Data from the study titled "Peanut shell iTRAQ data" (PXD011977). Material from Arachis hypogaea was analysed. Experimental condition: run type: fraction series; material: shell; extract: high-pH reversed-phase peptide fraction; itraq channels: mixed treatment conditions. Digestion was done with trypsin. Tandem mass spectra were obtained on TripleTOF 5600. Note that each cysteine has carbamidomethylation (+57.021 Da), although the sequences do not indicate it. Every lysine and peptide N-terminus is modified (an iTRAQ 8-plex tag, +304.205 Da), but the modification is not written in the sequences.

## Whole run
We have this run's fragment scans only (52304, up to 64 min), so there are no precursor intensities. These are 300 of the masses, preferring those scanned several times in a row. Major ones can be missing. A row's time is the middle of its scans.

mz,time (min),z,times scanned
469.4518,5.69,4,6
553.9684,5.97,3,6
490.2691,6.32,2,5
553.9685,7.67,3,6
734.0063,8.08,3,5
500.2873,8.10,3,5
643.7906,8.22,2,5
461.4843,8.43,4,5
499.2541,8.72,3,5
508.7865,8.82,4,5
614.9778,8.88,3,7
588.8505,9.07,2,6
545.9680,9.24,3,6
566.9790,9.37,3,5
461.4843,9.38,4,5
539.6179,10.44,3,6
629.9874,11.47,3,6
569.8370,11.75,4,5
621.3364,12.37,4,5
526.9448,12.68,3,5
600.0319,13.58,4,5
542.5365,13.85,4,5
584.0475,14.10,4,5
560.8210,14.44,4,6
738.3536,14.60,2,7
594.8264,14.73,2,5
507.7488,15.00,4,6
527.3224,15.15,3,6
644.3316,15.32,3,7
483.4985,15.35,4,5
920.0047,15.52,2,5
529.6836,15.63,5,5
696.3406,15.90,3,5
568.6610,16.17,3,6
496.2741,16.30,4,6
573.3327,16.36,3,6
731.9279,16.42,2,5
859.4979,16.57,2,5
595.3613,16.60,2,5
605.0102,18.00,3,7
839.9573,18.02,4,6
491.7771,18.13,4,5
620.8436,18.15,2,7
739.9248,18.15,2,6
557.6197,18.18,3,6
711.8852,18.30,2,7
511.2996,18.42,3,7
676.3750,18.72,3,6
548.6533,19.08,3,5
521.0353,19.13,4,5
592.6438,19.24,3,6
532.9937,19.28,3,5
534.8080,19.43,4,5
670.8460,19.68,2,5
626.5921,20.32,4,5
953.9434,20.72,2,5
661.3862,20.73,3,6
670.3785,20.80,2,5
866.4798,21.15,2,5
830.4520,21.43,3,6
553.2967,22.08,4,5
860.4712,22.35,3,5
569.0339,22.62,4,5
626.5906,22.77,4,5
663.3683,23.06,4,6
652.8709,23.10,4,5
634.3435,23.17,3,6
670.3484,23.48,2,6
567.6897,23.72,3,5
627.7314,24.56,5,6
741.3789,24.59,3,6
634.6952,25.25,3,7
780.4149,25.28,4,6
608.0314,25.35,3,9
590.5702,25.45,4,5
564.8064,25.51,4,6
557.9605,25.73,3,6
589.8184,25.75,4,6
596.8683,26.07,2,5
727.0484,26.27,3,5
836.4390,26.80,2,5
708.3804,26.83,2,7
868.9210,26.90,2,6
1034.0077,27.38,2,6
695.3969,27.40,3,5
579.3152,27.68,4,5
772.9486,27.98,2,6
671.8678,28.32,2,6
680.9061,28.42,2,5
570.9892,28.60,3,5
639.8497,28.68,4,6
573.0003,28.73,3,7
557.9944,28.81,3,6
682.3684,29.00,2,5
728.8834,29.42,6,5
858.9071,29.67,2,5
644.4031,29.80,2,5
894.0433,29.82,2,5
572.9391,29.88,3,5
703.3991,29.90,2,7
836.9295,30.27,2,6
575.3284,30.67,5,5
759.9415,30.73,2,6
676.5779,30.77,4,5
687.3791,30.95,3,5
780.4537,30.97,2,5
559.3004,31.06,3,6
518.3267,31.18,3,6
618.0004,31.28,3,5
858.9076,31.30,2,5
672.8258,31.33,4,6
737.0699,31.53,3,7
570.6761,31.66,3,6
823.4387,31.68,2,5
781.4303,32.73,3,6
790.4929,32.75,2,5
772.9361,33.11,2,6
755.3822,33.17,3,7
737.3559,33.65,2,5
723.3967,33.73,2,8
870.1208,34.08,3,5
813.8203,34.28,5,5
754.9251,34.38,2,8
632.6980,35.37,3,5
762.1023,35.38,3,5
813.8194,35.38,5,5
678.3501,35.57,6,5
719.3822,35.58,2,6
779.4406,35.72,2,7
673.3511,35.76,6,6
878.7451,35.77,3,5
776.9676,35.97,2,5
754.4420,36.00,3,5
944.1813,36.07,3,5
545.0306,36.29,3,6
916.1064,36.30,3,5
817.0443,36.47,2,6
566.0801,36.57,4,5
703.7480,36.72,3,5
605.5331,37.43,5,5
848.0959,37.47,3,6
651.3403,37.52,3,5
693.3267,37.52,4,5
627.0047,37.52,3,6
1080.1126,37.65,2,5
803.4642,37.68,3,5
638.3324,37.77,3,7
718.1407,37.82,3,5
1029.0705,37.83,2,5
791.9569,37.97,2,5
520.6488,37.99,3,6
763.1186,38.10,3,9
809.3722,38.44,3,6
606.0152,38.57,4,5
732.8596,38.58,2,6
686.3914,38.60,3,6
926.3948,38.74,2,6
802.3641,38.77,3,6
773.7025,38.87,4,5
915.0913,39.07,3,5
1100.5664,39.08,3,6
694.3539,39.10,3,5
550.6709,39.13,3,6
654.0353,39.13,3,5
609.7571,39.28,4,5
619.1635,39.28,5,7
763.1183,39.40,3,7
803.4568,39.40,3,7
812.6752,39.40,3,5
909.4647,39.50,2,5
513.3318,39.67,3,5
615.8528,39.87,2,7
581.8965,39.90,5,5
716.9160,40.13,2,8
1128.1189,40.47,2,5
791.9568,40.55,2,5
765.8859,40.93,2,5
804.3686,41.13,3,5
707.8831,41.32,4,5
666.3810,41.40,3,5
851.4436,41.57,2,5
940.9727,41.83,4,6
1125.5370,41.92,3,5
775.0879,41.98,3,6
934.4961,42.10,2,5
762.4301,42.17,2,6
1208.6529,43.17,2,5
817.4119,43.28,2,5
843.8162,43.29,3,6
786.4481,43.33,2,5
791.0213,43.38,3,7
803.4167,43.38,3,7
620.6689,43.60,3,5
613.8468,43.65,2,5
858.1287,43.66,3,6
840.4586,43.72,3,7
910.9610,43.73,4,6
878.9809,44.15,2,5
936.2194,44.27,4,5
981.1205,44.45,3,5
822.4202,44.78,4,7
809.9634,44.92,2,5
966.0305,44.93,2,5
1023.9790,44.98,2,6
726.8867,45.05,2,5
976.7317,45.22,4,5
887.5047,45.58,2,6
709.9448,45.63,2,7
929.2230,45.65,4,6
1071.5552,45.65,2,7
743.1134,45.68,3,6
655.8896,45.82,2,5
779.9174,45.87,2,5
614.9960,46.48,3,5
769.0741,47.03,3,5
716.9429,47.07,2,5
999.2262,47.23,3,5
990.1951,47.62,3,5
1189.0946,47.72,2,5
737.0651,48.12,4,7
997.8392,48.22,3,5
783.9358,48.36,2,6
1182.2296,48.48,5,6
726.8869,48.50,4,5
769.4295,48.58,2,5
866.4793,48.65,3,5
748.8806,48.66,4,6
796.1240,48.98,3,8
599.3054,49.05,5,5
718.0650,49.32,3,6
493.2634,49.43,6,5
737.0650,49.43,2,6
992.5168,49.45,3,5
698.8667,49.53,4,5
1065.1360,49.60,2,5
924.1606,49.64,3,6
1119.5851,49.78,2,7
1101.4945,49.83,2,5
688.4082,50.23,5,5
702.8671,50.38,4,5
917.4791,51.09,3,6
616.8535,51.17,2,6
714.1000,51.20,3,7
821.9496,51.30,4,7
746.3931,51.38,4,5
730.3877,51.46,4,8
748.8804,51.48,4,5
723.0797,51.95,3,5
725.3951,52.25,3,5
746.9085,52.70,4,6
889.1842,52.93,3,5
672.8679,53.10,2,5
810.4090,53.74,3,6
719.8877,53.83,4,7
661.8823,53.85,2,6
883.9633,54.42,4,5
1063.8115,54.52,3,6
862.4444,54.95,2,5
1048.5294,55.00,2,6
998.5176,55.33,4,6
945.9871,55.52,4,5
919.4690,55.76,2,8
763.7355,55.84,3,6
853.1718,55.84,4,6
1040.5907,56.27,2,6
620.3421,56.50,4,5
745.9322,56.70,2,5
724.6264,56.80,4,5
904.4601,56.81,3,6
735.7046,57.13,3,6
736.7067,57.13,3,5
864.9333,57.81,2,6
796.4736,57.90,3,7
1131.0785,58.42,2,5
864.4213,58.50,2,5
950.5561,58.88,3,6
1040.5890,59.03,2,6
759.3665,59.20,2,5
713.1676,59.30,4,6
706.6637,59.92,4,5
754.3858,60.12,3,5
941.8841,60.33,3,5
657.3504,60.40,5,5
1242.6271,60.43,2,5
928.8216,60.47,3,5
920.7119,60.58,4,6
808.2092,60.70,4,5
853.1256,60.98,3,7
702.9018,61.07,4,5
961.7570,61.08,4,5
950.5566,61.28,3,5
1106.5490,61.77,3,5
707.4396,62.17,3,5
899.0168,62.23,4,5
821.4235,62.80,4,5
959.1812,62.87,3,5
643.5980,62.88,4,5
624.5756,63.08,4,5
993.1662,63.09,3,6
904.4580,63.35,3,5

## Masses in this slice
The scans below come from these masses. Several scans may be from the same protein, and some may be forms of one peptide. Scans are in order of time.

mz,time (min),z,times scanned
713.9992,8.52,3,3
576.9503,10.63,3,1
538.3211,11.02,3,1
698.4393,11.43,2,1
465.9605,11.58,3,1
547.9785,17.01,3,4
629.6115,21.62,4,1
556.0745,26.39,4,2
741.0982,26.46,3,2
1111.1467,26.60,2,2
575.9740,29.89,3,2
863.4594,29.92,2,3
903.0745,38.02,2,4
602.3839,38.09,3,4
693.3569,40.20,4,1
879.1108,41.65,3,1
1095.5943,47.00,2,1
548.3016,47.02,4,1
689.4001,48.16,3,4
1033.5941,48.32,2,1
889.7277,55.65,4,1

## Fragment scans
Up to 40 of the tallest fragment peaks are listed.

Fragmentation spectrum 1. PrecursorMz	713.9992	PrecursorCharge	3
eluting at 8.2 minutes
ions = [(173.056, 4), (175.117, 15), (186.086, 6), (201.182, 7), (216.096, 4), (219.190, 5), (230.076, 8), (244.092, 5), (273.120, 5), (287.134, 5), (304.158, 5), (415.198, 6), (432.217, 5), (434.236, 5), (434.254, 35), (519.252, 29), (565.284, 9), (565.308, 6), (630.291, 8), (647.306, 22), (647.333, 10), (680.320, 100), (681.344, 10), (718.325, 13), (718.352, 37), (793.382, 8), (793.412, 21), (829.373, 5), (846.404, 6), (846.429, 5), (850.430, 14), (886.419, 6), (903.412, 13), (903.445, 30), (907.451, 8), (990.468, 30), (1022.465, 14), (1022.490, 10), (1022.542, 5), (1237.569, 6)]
Explained peaks: y1 175.117 | y2 304.158 | y3 432.217 | y4 519.252 | y5 647.306 | y6 718.352 | y7 846.404 | y8 903.412 | y9 990.468 | b1 434.254 | b3 680.320 | b4 793.412 | b5 850.430 | b6 907.451 | b7 1022.465 | b9 1237.569 | y2-NH3 287.134 | y3-NH3 415.198 | y5-NH3 630.291 | y7-NH3 829.373 | internal GD 173.056 | internal GQ 186.086 | internal QS 216.096 | internal GGD 230.076 | internal DQ 244.092 | internal QSG 273.120
Proposed peptides:
- EMDIGGDQSGQAQSQER | 99%
Protein: a variant or close relative of Nucleoside phosphorylase domain-containing protein (Ahy_A08g038018, A0A445BSI7)

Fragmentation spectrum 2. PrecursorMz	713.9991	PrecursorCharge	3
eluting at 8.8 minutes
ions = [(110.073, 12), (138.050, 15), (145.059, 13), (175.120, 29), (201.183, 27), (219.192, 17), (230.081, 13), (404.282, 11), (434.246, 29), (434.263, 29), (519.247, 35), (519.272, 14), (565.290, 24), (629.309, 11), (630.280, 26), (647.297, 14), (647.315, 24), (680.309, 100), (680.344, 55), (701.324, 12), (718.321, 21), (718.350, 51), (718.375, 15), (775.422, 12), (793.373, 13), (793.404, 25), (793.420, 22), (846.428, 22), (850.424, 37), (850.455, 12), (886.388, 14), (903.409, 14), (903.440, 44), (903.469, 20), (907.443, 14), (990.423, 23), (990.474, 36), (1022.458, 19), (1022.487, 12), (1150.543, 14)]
The same precursor as scan 1. Shared peaks include scan 1's b5, b6, b7, y1, y4, y5, y6 and y9.
Explained peaks: y1 175.120 | y4 519.247 | y5 647.315 | y6 718.350 | y8 903.440 | y9 990.474 | b1 434.263 | b2 565.290 | b3 680.309 | b4 793.404 | b5 850.424 | b6 907.443 | b7 1022.487 | b8 1150.543 | y5-H2O 629.309 | y5-NH3 630.280 | y6-NH3 701.324 | y8-NH3 886.388
Proposed peptides:
- EMDIGGDQSGQAQSQER | 99%
Protein: a variant or close relative of Nucleoside phosphorylase domain-containing protein (Ahy_A08g038018, A0A445BSI7)

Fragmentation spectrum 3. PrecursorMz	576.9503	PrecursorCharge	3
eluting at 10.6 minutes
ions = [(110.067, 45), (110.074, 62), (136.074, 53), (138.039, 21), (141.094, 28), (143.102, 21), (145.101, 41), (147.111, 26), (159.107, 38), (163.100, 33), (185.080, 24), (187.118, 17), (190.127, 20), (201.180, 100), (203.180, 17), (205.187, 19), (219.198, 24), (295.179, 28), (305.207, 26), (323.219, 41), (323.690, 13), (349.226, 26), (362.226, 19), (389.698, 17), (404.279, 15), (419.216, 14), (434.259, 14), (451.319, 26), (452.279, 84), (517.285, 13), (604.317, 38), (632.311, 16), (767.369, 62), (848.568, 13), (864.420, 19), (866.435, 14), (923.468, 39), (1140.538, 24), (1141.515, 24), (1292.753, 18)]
Explained peaks: y4 517.285 | y5 604.317 | y6 767.369 | y7 866.435 | y8 923.468 | y10 1140.538 | b1 452.279 | b2^2 295.179 | b3^2 323.690 | imm. H 110.074 | imm. Y 136.074
Proposed peptides:
- FHGCGVYSVNER | 99%
Protein: MORN repeat-containing protein (Ahy_A08g039442, A0A445BWB3)

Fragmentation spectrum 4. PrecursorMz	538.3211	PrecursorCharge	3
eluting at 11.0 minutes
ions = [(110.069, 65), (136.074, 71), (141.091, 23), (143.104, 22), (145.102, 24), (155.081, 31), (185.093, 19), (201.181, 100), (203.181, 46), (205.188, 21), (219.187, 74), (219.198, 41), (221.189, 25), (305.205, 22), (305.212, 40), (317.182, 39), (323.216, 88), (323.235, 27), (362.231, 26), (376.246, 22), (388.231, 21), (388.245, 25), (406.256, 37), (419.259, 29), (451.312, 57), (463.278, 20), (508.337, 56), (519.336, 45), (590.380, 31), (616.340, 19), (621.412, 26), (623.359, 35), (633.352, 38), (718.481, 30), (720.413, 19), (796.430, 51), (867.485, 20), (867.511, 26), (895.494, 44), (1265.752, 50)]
Explained peaks: y1 451.312 | y3 621.412 | y4 718.481 | b3 633.352 | b3^2 317.182 | b4 796.430 | b5 895.494 | b3-NH3 616.340 | a5 867.485 | imm. Y 136.074 | tag ion 305.212
Proposed peptides:
- RGDYVPGLK | 98%
Protein: Pyruvate dehydrogenase E1 component subunit alpha (Ahy_B05g078082, A0A444Z6A6)

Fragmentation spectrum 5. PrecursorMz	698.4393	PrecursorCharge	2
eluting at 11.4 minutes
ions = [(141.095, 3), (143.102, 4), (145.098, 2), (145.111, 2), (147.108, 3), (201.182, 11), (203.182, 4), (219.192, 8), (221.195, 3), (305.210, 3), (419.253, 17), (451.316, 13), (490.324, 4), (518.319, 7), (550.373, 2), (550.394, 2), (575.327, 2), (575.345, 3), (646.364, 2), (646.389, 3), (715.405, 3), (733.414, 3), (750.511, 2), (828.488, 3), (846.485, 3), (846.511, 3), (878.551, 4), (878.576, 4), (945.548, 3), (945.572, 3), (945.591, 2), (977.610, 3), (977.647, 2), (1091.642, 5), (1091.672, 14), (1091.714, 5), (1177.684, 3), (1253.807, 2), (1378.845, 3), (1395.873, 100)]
Explained peaks: y1 451.316 | y2 550.394 | y4 750.511 | y6 878.551 | y7 977.647 | b1 419.253 | b2 518.319 | b3 575.345 | b4 646.389 | b5 733.414 | b6 846.511 | b7 945.572 | b5-H2O 715.405 | b6-H2O 828.488 | a2 490.324 | precursor 1395.873
Proposed peptides:
- NVGASLVK | 99%
Protein: Chaperonin CPN60-2 (Ahy_A09g042888, A0A445BH25)

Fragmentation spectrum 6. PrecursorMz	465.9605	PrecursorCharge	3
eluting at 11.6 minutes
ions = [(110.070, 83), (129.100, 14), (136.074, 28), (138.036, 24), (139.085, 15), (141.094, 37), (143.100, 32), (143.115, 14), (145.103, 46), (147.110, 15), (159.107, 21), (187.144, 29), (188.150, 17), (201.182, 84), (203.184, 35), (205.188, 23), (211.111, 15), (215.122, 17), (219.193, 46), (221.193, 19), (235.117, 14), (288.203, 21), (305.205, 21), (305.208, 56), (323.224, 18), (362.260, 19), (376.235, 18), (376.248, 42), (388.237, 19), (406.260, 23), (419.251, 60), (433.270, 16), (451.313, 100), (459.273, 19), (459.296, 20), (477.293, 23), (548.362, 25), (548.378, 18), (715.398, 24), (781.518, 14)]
Explained peaks: y1 451.313 | b1 419.251 | b5-H2O 715.398
Proposed peptides:
- NVGASLVK | 85%
Protein: Chaperonin CPN60-2 (Ahy_A09g042888, A0A445BH25)

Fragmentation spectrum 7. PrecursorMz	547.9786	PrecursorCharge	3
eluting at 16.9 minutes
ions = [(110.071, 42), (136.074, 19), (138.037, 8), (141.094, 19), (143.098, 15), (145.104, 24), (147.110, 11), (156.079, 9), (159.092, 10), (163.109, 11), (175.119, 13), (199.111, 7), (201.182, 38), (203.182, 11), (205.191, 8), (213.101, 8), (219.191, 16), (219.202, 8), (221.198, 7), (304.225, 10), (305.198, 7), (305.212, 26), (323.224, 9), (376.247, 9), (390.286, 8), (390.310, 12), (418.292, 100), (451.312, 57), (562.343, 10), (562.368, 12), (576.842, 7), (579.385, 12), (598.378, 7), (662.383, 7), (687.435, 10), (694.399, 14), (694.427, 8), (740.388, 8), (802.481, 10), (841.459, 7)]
Explained peaks: y1 451.312 | y2 579.385 | y3 694.399 | y4 841.459 | b1 418.292 | b4 687.435 | y2-NH3 562.343 | b3-H2O 598.378 | tag ion 305.212
Proposed peptides:
- LPTANFDQK | 90%
Protein: Chaperonin CPN60-2 (Ahy_A09g042888, A0A445BH25)

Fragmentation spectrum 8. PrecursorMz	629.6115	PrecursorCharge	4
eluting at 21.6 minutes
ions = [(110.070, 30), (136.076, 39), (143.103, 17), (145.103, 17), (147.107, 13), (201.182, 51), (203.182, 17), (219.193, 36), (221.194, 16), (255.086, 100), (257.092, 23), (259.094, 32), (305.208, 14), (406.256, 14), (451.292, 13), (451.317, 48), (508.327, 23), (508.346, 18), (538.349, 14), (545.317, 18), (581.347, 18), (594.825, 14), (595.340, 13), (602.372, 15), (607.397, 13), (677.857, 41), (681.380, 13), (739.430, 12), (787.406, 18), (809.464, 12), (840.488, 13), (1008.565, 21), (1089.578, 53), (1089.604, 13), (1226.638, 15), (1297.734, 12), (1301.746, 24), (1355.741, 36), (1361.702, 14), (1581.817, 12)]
Explained peaks: y1 451.317 | y2 508.346 | y3 607.397 | y9^2 581.347 | b1 406.256 | b3 602.372 | b4 739.430 | b5 840.488 | b9 1226.638 | b11^2 677.857 | imm. H 110.070 | tag ion 305.208
Proposed peptides:
- TPVHTIASN(deam)AGVEGAVVVGK | 85%
Protein: Chaperonin CPN60-2 (Ahy_A09g042888, A0A445BH25)

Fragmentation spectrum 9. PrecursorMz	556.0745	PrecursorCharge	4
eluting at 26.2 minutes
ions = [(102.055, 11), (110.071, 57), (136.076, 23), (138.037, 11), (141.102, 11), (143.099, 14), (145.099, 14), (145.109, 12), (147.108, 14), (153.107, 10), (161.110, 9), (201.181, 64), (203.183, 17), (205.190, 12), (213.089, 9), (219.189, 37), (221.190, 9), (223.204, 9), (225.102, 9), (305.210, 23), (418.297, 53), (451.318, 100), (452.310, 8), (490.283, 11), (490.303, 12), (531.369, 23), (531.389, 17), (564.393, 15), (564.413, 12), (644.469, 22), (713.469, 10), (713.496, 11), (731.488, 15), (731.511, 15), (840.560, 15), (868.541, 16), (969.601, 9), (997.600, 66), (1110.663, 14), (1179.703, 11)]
Explained peaks: y1 451.318 | y2 564.393 | b1 418.297 | b2 531.389 | b3 644.469 | b4 731.488 | b5 868.541 | b6 997.600 | b7 1110.663 | b4-H2O 713.496 | b6-H2O^2 490.303 | b8-H2O 1179.703 | a5 840.560 | a6 969.601 | imm. E 102.055 | imm. H 110.071 | tag ion 305.210
Proposed peptides:
- LLLSHEISTETELK | 99%
Protein: a variant or close relative of Pyruvate dehydrogenase E1 component subunit alpha (Ahy_B05g078082, A0A444Z6A6)

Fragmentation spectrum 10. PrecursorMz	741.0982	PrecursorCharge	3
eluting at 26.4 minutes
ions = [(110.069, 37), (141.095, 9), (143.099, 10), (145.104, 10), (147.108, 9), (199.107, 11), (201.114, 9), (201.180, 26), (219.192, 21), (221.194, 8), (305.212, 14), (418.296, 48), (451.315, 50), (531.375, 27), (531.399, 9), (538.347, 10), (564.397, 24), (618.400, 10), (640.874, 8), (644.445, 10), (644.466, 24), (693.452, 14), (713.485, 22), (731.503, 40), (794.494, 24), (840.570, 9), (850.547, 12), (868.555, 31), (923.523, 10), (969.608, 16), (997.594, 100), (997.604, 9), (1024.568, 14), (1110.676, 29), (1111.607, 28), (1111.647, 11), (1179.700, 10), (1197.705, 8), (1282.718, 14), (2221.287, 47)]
The same neutral mass as scan 9, in a different charge state and at about the same time. Recurring here: scan 9's b1, b3, b4, b5, b6, b7, y1 and y2.
Explained peaks: y1 451.315 | y2 564.397 | y3 693.452 | y4 794.494 | y5 923.523 | y6 1024.568 | y7 1111.607 | b1 418.296 | b2 531.375 | b3 644.466 | b4 731.503 | b5 868.555 | b6 997.594 | b7 1110.676 | b8 1197.705 | b4-H2O 713.485 | b5-H2O 850.547 | b8-H2O 1179.700 | b9-H2O^2 640.874 | precursor 2221.287 | imm. H 110.069 | tag ion 305.212
Proposed peptides:
- LLLSHEISTETELK | 99%
Protein: a variant or close relative of Pyruvate dehydrogenase E1 component subunit alpha (Ahy_B05g078082, A0A444Z6A6)

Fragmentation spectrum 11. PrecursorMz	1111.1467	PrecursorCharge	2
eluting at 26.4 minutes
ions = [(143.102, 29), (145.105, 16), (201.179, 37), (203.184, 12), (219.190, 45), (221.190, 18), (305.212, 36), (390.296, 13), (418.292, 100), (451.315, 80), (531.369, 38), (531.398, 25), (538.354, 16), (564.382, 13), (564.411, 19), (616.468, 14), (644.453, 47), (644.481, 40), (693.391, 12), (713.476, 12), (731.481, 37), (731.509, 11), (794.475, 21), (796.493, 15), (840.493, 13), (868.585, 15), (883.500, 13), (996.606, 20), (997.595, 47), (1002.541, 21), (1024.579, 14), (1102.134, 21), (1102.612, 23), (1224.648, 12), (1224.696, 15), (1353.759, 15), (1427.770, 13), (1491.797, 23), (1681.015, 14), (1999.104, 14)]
Same neutral mass as scan 10, in a different charge state and at about the same time. Recurring here: that scan's b1, b3, b4, b6, y1, y2 and y6.
Explained peaks: y1 451.315 | y2 564.411 | y6 1024.579 | y8 1224.696 | y9 1353.759 | b1 418.292 | b3 644.453 | b4 731.509 | b6 997.595 | b4-H2O 713.476 | a1 390.296 | a3 616.468 | precursor-H2O^2 1102.134 | tag ion 305.212
Proposed peptides:
- LLLSHEISTETELK | 99%
Protein: a variant or close relative of Pyruvate dehydrogenase E1 component subunit alpha (Ahy_B05g078082, A0A444Z6A6)

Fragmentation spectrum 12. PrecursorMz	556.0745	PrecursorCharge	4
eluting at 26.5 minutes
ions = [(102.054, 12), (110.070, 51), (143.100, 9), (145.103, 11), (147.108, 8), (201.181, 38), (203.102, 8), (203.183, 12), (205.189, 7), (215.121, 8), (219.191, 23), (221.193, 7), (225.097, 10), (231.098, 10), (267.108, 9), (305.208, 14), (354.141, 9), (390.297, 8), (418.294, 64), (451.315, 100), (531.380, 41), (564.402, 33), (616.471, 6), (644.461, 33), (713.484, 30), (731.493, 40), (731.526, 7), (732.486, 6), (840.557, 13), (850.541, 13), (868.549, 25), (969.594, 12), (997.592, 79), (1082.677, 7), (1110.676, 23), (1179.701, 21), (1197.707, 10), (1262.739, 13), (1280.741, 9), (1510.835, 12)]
The same precursor as scan 9 and at about the same time. Recurring here: scan 9's b2, b3, b4, b5, b6, b7, y1 and y2.
Explained peaks: y1 451.315 | y2 564.402 | b1 418.294 | b2 531.380 | b3 644.461 | b4 731.493 | b5 868.549 | b6 997.592 | b7 1110.676 | b8 1197.707 | b4-H2O 713.484 | b5-H2O 850.541 | b8-H2O 1179.701 | b9-H2O 1280.741 | b11-H2O 1510.835 | a1 390.297 | a3 616.471 | a5 840.557 | a6 969.594 | a7 1082.677 | internal TE-CO 203.102 | internal SH 225.097 | internal TE 231.098 | internal HE 267.108 | internal SHE 354.141 | imm. E 102.054 | imm. H 110.070 | tag ion 305.208
Proposed peptides:
- LLLSHEISTETELK | 99%
Protein: a variant or close relative of Pyruvate dehydrogenase E1 component subunit alpha (Ahy_B05g078082, A0A444Z6A6)

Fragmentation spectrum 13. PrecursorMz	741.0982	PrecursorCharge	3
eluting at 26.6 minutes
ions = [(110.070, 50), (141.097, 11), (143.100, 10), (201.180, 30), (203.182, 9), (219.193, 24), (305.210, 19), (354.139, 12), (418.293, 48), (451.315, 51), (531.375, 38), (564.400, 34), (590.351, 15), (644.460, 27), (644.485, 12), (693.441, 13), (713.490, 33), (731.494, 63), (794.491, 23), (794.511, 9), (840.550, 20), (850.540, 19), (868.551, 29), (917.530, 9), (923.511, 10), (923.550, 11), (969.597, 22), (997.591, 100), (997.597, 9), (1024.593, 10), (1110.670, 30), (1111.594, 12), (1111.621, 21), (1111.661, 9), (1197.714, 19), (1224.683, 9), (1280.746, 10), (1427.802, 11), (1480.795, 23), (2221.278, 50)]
Same precursor as scan 10 and at about the same time. Recurring here: scan 10's b6, b7, b8, y1, y2, y3, y4 and y7.
Explained peaks: y1 451.315 | y2 564.400 | y3 693.441 | y4 794.491 | y6 1024.593 | y7 1111.621 | y8 1224.683 | b1 418.293 | b2 531.375 | b3 644.460 | b4 731.494 | b5 868.551 | b6 997.597 | b7 1110.670 | b8 1197.714 | b10 1427.802 | b4-H2O 713.490 | b5-H2O 850.540 | b8-H2O^2 590.351 | b9-H2O 1280.746 | a6 969.597 | precursor 2221.278 | internal SHE 354.139 | imm. H 110.070 | tag ion 305.210
Proposed peptides:
- LLLSHEISTETELK | 99%
Protein: a variant or close relative of Pyruvate dehydrogenase E1 component subunit alpha (Ahy_B05g078082, A0A444Z6A6)

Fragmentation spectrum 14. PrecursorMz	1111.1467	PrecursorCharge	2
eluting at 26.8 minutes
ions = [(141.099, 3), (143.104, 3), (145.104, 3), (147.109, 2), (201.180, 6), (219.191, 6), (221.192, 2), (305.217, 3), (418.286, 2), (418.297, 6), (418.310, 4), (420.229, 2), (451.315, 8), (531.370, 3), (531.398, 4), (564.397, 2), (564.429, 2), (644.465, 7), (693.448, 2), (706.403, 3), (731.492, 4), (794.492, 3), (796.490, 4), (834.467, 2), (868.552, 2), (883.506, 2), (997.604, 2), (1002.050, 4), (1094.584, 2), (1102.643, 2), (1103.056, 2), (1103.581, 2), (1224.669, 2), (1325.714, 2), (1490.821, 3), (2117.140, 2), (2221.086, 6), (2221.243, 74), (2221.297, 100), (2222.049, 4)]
The same precursor as scan 11 and at about the same time. The peaks in common include scan 11's b1, b3, b4, b6, y1 and y2.
Explained peaks: y1 451.315 | y2 564.397 | y3 693.448 | y4 794.492 | y10 1490.821 | b1 418.297 | b2 531.370 | b3 644.465 | b4 731.492 | b5 868.552 | b6 997.604 | y7-NH3 1094.584 | precursor-NH3^2 1102.643 | precursor 2221.297
Proposed peptides:
- LLLSHEISTETELK | 99%
Protein: a variant or close relative of Pyruvate dehydrogenase E1 component subunit alpha (Ahy_B05g078082, A0A444Z6A6)

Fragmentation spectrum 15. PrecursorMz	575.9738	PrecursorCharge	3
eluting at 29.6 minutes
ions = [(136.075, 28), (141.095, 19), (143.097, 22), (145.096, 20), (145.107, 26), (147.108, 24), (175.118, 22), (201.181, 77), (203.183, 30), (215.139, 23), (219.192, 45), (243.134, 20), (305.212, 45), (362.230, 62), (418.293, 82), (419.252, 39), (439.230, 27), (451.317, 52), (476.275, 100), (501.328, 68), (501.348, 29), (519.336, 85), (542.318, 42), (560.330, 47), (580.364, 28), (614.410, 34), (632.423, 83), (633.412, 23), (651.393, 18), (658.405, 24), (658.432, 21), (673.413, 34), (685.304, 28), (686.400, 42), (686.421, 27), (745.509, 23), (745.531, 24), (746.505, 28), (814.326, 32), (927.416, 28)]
Explained peaks: y1 175.118 | y3 439.230 | y5 685.304 | y6 814.326 | y7 927.416 | b1 419.252 | b2 476.275 | b4 686.421 | imm. Y 136.075 | tag ion 305.212
Proposed peptides:
- NGPLILEMDTYR | 50%
- NGPIILEMDTYR | 50%
Protein: Pyruvate dehydrogenase E1 component subunit alpha (Ahy_B05g078082, A0A444Z6A6)

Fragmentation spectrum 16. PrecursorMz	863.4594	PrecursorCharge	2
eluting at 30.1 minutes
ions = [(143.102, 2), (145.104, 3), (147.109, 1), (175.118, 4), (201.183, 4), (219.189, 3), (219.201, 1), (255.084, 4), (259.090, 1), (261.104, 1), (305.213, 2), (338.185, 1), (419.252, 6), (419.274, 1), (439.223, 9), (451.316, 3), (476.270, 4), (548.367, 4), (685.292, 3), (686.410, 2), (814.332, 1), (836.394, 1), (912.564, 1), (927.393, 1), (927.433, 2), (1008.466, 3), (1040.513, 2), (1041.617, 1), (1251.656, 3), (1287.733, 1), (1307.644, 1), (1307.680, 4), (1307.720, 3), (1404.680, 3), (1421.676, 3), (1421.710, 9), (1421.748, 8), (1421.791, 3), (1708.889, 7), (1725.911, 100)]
Explained peaks: y1 175.118 | y2 338.185 | y3 439.223 | y5 685.292 | y6 814.332 | y7 927.433 | y8 1040.513 | y11 1307.680 | b1 419.252 | b2 476.270 | b4 686.410 | b6 912.564 | b7 1041.617 | precursor 1725.911
Proposed peptides:
- NGPLILEMDTYR | 50%
- NGPIILEMDTYR | 50%
Protein: Pyruvate dehydrogenase E1 component subunit alpha (Ahy_B05g078082, A0A444Z6A6)

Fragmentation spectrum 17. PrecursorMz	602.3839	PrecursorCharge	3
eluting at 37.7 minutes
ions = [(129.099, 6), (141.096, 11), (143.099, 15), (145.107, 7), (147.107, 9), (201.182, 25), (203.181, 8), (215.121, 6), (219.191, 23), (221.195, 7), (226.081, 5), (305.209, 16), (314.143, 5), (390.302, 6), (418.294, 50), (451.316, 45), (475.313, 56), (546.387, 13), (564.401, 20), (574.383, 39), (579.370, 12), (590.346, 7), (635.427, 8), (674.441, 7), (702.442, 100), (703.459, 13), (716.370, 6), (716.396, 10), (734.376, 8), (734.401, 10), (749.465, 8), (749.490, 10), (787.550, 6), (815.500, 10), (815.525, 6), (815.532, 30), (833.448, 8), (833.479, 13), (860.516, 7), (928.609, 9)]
Explained peaks: y1 451.316 | y2 564.401 | b1 418.294 | b2 475.313 | b3 574.383 | b4 702.442 | b5 815.532 | b6 928.609 | y5-NH3 860.516 | a1 390.302 | a3 546.387 | internal QNA 314.143 | tag ion 305.209
Proposed peptides:
- IGVQIIQNALK | 99%
Protein: Chaperonin CPN60-2 (Ahy_A09g042888, A0A445BH25)

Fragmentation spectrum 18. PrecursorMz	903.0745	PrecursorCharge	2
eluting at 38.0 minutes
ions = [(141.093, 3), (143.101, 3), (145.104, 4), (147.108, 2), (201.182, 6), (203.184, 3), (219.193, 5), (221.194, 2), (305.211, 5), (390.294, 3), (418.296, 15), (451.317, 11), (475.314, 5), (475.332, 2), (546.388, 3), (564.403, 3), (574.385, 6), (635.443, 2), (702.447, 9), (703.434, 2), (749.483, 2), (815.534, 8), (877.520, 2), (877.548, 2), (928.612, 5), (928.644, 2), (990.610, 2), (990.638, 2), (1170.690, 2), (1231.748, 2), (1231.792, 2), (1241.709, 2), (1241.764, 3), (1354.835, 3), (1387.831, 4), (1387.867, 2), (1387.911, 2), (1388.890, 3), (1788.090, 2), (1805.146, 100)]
Same neutral mass as scan 17, in a different charge state and at about the same time. The peaks in common include that scan's b1, b2, b3, b4, b5, b6, y1 and y2.
Explained peaks: y1 451.317 | y2 564.403 | y3 635.443 | y4 749.483 | y5 877.548 | y6 990.638 | y8 1231.748 | y10 1387.867 | b1 418.296 | b2 475.314 | b3 574.385 | b4 702.447 | b5 815.534 | b6 928.612 | b9 1241.764 | b10 1354.835 | a3 546.388 | precursor 1805.146 | tag ion 305.211
Proposed peptides:
- IGVQIIQNALK | 99%
Protein: Chaperonin CPN60-2 (Ahy_A09g042888, A0A445BH25)

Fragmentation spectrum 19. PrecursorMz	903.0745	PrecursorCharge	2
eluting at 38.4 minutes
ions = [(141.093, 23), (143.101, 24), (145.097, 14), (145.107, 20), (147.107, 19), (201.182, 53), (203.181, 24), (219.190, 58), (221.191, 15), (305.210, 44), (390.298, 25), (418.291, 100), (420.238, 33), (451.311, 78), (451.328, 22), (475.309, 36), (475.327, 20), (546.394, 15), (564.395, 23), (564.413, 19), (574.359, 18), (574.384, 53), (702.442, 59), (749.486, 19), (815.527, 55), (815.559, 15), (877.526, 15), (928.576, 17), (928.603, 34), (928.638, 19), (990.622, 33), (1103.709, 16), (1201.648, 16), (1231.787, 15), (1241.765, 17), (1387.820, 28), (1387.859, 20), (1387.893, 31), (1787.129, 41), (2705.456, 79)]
Same precursor as scan 18 and at about the same time. Recurring here: that scan's b5, b6, b9, y1, y2, y4, y6 and y10.
Explained peaks: y1 451.311 | y2 564.395 | y4 749.486 | y5 877.526 | y6 990.622 | y7 1103.709 | y8 1231.787 | y10 1387.859 | b1 418.291 | b2 475.327 | b3 574.384 | b4 702.442 | b5 815.527 | b6 928.603 | b9 1241.765 | a1 390.298 | a3 546.394 | tag ion 305.210
Proposed peptides:
- IGVQIIQNALK | 99%
Protein: Chaperonin CPN60-2 (Ahy_A09g042888, A0A445BH25)

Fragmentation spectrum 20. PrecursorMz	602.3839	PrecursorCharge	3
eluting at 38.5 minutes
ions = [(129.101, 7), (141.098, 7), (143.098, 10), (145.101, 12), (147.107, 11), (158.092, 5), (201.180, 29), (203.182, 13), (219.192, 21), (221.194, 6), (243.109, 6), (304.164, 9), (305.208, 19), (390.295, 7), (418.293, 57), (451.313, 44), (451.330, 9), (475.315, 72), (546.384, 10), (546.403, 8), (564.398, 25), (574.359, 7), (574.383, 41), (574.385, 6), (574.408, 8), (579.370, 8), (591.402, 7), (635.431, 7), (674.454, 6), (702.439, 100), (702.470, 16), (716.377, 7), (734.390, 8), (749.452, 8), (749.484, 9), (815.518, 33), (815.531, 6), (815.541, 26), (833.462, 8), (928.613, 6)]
Same precursor as scan 17. The peaks in common include that scan's b1, b2, b3, b4, b5, b6, y1 and y2.
Explained peaks: y1 451.313 | y2 564.398 | y3 635.431 | y4 749.484 | b1 418.293 | b2 475.315 | b3 574.385 | b4 702.439 | b5 815.531 | b6 928.613 | a1 390.295 | a3 546.384 | internal QN 243.109 | tag ion 305.208
Proposed peptides:
- IGVQIIQNALK | 99%
Protein: Chaperonin CPN60-2 (Ahy_A09g042888, A0A445BH25)

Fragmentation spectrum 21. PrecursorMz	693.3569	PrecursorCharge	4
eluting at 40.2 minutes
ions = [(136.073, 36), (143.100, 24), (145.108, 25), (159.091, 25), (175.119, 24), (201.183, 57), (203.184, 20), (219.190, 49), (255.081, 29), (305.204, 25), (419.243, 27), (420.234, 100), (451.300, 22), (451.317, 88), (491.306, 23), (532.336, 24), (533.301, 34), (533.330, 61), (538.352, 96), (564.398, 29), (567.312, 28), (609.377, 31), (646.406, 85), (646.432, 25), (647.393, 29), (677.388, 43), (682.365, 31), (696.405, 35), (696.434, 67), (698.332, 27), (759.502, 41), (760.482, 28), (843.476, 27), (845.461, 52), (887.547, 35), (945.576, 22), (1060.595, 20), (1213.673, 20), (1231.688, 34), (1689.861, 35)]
Explained peaks: y1 175.119 | y15 1689.861 | y15^2 845.461 | b2 491.306 | b3 677.388 | y10-H2O^2 567.312 | imm. W 159.091
Proposed peptides:
- SVWMASDPSTRPELTQLFSGTR | 50%
- NLQCHNPISNGDHQLPVPRNR | 5%
Protein: Uncharacterized protein (Ahy_A07g031734, A0A445C4Y6), if the peptide is right

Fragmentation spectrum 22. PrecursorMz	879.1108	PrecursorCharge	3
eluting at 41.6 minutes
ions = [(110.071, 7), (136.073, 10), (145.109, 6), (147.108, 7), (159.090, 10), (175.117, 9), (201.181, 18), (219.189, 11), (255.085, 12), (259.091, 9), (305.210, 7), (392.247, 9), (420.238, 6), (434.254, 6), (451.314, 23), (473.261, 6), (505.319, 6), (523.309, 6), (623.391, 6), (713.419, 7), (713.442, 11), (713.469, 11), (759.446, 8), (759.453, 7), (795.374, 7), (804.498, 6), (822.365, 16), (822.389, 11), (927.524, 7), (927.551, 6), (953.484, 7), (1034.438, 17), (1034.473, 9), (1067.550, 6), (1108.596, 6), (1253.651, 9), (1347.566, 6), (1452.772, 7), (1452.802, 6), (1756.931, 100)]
Explained peaks: y1 451.314 | y3 713.442 | y5 927.551 | b1 434.254 | b4 822.389 | b6 1034.473 | b9 1347.566 | imm. Y 136.073 | tag ion 305.210
Proposed peptides:
- ECPMPDPSELFTN(deam)VYVK | 75%
- ECPMPDPSELFTNVYVK at M+1 | 5%
Protein: Pyruvate dehydrogenase E1 component subunit alpha (Ahy_B05g078082, A0A444Z6A6)

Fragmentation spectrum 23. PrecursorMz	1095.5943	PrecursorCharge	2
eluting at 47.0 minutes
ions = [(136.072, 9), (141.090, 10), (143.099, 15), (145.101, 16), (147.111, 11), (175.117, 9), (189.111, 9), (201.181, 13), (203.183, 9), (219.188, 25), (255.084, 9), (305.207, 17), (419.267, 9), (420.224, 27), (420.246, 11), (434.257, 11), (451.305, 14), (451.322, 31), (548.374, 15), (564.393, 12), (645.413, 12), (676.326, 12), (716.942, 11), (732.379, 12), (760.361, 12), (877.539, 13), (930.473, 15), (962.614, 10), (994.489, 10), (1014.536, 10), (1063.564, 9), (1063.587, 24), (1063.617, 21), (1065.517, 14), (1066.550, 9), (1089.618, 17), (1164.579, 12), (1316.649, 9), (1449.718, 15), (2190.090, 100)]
Explained peaks: y1 451.322 | y2 564.393 | y6 962.614 | b1 420.246 | b7 994.489 | b8 1065.517 | b12-CH4SO 1449.718
Proposed peptides:
- DM(ox)EGAAVAYVADLLK | 90%
Protein: Nucleoside phosphorylase domain-containing protein (Ahy_A08g038018, A0A445BSI7)

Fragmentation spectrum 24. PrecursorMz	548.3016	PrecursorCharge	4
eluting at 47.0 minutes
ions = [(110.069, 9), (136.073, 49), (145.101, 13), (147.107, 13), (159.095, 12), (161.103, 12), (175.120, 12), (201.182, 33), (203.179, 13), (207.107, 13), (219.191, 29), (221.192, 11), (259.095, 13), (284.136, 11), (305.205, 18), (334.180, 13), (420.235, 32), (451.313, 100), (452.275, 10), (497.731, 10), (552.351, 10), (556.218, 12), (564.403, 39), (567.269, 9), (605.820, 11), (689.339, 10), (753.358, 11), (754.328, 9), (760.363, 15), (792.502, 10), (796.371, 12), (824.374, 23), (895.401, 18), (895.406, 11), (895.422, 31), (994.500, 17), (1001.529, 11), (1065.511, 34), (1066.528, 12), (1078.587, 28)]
The same neutral mass as scan 23, in a different charge state and at about the same time. Recurring here: that scan's b1, b8, y1 and y2.
Explained peaks: y1 451.313 | y2 564.403 | y4 792.502 | b1 420.235 | b2 567.269 | b5 824.374 | b6 895.406 | b8 1065.511 | b4-CH4SO 689.339 | a5 796.371 | imm. Y 136.073
Proposed peptides:
- DM(ox)EGAAVAYVADLLK | 99%
Protein: Nucleoside phosphorylase domain-containing protein (Ahy_A08g038018, A0A445BSI7)

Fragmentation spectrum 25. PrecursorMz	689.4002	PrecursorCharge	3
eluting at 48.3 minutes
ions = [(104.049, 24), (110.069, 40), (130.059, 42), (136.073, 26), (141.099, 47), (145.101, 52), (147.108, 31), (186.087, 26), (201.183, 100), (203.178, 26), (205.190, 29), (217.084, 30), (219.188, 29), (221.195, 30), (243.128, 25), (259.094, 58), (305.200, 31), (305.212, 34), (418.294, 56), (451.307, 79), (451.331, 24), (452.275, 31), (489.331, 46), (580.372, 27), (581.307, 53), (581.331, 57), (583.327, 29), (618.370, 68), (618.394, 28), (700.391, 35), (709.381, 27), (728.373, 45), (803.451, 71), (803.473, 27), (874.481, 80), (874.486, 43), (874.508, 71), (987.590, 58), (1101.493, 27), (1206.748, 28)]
Explained peaks: b1 418.294 | b2 489.331 | b3 618.370 | b5 803.451 | b6 874.486 | tag ion 305.212
Proposed peptides:
- LAEANALVASIEEK | 99%
Protein: Nuclear matrix constituent protein 1-like protein (Ahy_Scaffold8g108475, A0A444WP11)

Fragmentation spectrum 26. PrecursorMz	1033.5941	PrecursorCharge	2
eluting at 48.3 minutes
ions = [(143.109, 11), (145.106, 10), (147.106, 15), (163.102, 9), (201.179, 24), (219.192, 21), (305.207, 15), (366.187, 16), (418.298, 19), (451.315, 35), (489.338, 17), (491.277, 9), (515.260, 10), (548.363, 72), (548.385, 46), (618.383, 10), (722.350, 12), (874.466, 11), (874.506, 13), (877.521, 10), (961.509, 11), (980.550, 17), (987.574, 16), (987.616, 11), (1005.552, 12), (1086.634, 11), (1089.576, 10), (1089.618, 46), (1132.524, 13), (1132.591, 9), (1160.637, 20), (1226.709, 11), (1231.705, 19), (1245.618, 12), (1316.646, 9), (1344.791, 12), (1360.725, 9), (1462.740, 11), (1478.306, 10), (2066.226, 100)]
The same neutral mass as scan 25, at another charge and at about the same time. Recurring here: scan 25's b1, b2, b3 and b6.
Explained peaks: y1 451.315 | y6 980.550 | b1 418.298 | b2 489.338 | b3 618.383 | b6 874.506 | b7 987.574 | b8 1086.634 | b10-H2O 1226.709
Proposed peptides:
- LAEANALVASIEEK | 99%
Protein: Nuclear matrix constituent protein 1-like protein (Ahy_Scaffold8g108475, A0A444WP11)

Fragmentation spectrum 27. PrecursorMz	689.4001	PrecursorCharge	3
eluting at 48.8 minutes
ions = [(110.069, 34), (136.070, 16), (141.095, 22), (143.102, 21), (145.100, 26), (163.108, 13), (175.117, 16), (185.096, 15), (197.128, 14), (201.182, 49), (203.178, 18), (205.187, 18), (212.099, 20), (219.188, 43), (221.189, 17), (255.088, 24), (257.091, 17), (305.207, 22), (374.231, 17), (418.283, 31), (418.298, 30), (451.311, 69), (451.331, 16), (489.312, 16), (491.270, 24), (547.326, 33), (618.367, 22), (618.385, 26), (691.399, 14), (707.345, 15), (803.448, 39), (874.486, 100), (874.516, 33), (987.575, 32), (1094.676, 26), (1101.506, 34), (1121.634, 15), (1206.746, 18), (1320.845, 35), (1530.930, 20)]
Same precursor as scan 25 and at about the same time. The peaks in common include that scan's b1, b3, b5 and b6.
Explained peaks: y1 451.311 | b1 418.298 | b3 618.385 | b5 803.448 | b6 874.486 | b7 987.575 | y3-H2O 691.399
Proposed peptides:
- LAEANALVASIEEK | 90%
Protein: Nuclear matrix constituent protein 1-like protein (Ahy_Scaffold8g108475, A0A444WP11)

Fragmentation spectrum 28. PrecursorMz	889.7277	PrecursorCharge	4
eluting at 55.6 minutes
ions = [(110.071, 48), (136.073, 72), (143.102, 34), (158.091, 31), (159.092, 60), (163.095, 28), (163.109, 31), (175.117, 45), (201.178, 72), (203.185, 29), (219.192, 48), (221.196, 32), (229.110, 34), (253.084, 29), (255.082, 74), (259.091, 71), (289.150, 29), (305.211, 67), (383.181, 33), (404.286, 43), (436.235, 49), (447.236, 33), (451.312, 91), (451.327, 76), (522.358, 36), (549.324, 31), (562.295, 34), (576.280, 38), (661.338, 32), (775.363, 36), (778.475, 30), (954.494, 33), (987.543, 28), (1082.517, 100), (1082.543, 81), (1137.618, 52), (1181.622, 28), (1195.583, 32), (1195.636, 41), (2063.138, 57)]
Explained peaks: y1 451.327 | y2 522.358 | y17 2063.138 | b7 1082.543 | b8 1195.636
Proposed peptides:
- MISTSEEIAQVGTISAN(deam)GEREIGELIAK | 50%
- MISTSEEIAQVGTISANGEREIGELIAK at M+1 | 5%
Protein: Chaperonin CPN60-2 (Ahy_A09g042888, A0A445BH25), if the peptide is right

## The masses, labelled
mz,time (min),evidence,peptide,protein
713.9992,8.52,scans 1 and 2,EMDIGGDQSGQAQSQER,a variant or close relative of Nucleoside phosphorylase domain-containing protein (A0A445BSI7)
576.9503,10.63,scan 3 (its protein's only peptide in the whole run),FHGCGVYSVNER,MORN repeat-containing protein (A0A445BWB3) (rests on one peptide)
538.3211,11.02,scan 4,RGDYVPGLK,Pyruvate dehydrogenase E1 component subunit alpha (A0A444Z6A6)
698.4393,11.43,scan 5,NVGASLVK,Chaperonin CPN60-2 (A0A445BH25)
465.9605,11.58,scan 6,NVGASLVK,Chaperonin CPN60-2 (A0A445BH25)
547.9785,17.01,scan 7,LPTANFDQK,Chaperonin CPN60-2 (A0A445BH25)
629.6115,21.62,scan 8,TPVHTIASN(deam)AGVEGAVVVGK,Chaperonin CPN60-2 (A0A445BH25)
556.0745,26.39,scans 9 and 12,LLLSHEISTETELK,a variant or close relative of Pyruvate dehydrogenase E1 component subunit alpha (A0A444Z6A6)
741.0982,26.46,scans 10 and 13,LLLSHEISTETELK,a variant or close relative of Pyruvate dehydrogenase E1 component subunit alpha (A0A444Z6A6)
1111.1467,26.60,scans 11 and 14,LLLSHEISTETELK,a variant or close relative of Pyruvate dehydrogenase E1 component subunit alpha (A0A444Z6A6)
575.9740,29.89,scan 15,NGPLILEMDTYR (I or L uncertain),Pyruvate dehydrogenase E1 component subunit alpha (A0A444Z6A6)
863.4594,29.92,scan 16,NGPLILEMDTYR (I or L uncertain),Pyruvate dehydrogenase E1 component subunit alpha (A0A444Z6A6)
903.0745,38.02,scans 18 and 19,IGVQIIQNALK,Chaperonin CPN60-2 (A0A445BH25)
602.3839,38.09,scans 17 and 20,IGVQIIQNALK,Chaperonin CPN60-2 (A0A445BH25)
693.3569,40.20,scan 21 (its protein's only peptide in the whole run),SVWMASDPSTRPELTQLFSGTR (uncertain),"Uncharacterized protein (A0A445C4Y6), if the peptide is right (rests on one peptide)"
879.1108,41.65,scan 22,ECPMPDPSELFTN(deam)VYVK (uncertain),Pyruvate dehydrogenase E1 component subunit alpha (A0A444Z6A6)
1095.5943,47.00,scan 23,DM(ox)EGAAVAYVADLLK,Nucleoside phosphorylase domain-containing protein (A0A445BSI7)
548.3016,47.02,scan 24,DM(ox)EGAAVAYVADLLK,Nucleoside phosphorylase domain-containing protein (A0A445BSI7)
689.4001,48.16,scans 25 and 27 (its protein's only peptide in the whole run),LAEANALVASIEEK,Nuclear matrix constituent protein 1-like protein (A0A444WP11) (rests on one peptide)
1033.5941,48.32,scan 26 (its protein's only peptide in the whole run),LAEANALVASIEEK,Nuclear matrix constituent protein 1-like protein (A0A444WP11) (rests on one peptide)
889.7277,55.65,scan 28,MISTSEEIAQVGTISAN(deam)GEREIGELIAK (uncertain),"Chaperonin CPN60-2 (A0A445BH25), if the peptide is right"

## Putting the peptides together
- Scans 1, 2, 23 and 24: 2 peptides of Nucleoside phosphorylase domain-containing protein (Ahy_A08g038018, A0A445BSI7) or of its close relatives.
- Scans 4, 9, 10, 11, 12, 13, 14, 15, 16 and 22: 4 peptides of Pyruvate dehydrogenase E1 component subunit alpha (Ahy_B05g078082, A0A444Z6A6) or of its close relatives.
- Scans 5, 6, 7, 8, 17, 18, 19 and 20: 4 peptides of Chaperonin CPN60-2 (Ahy_A09g042888, A0A445BH25). These scans cover residues 99-106 and 460-499 of its 580 residues. Scan 28 may belong here too.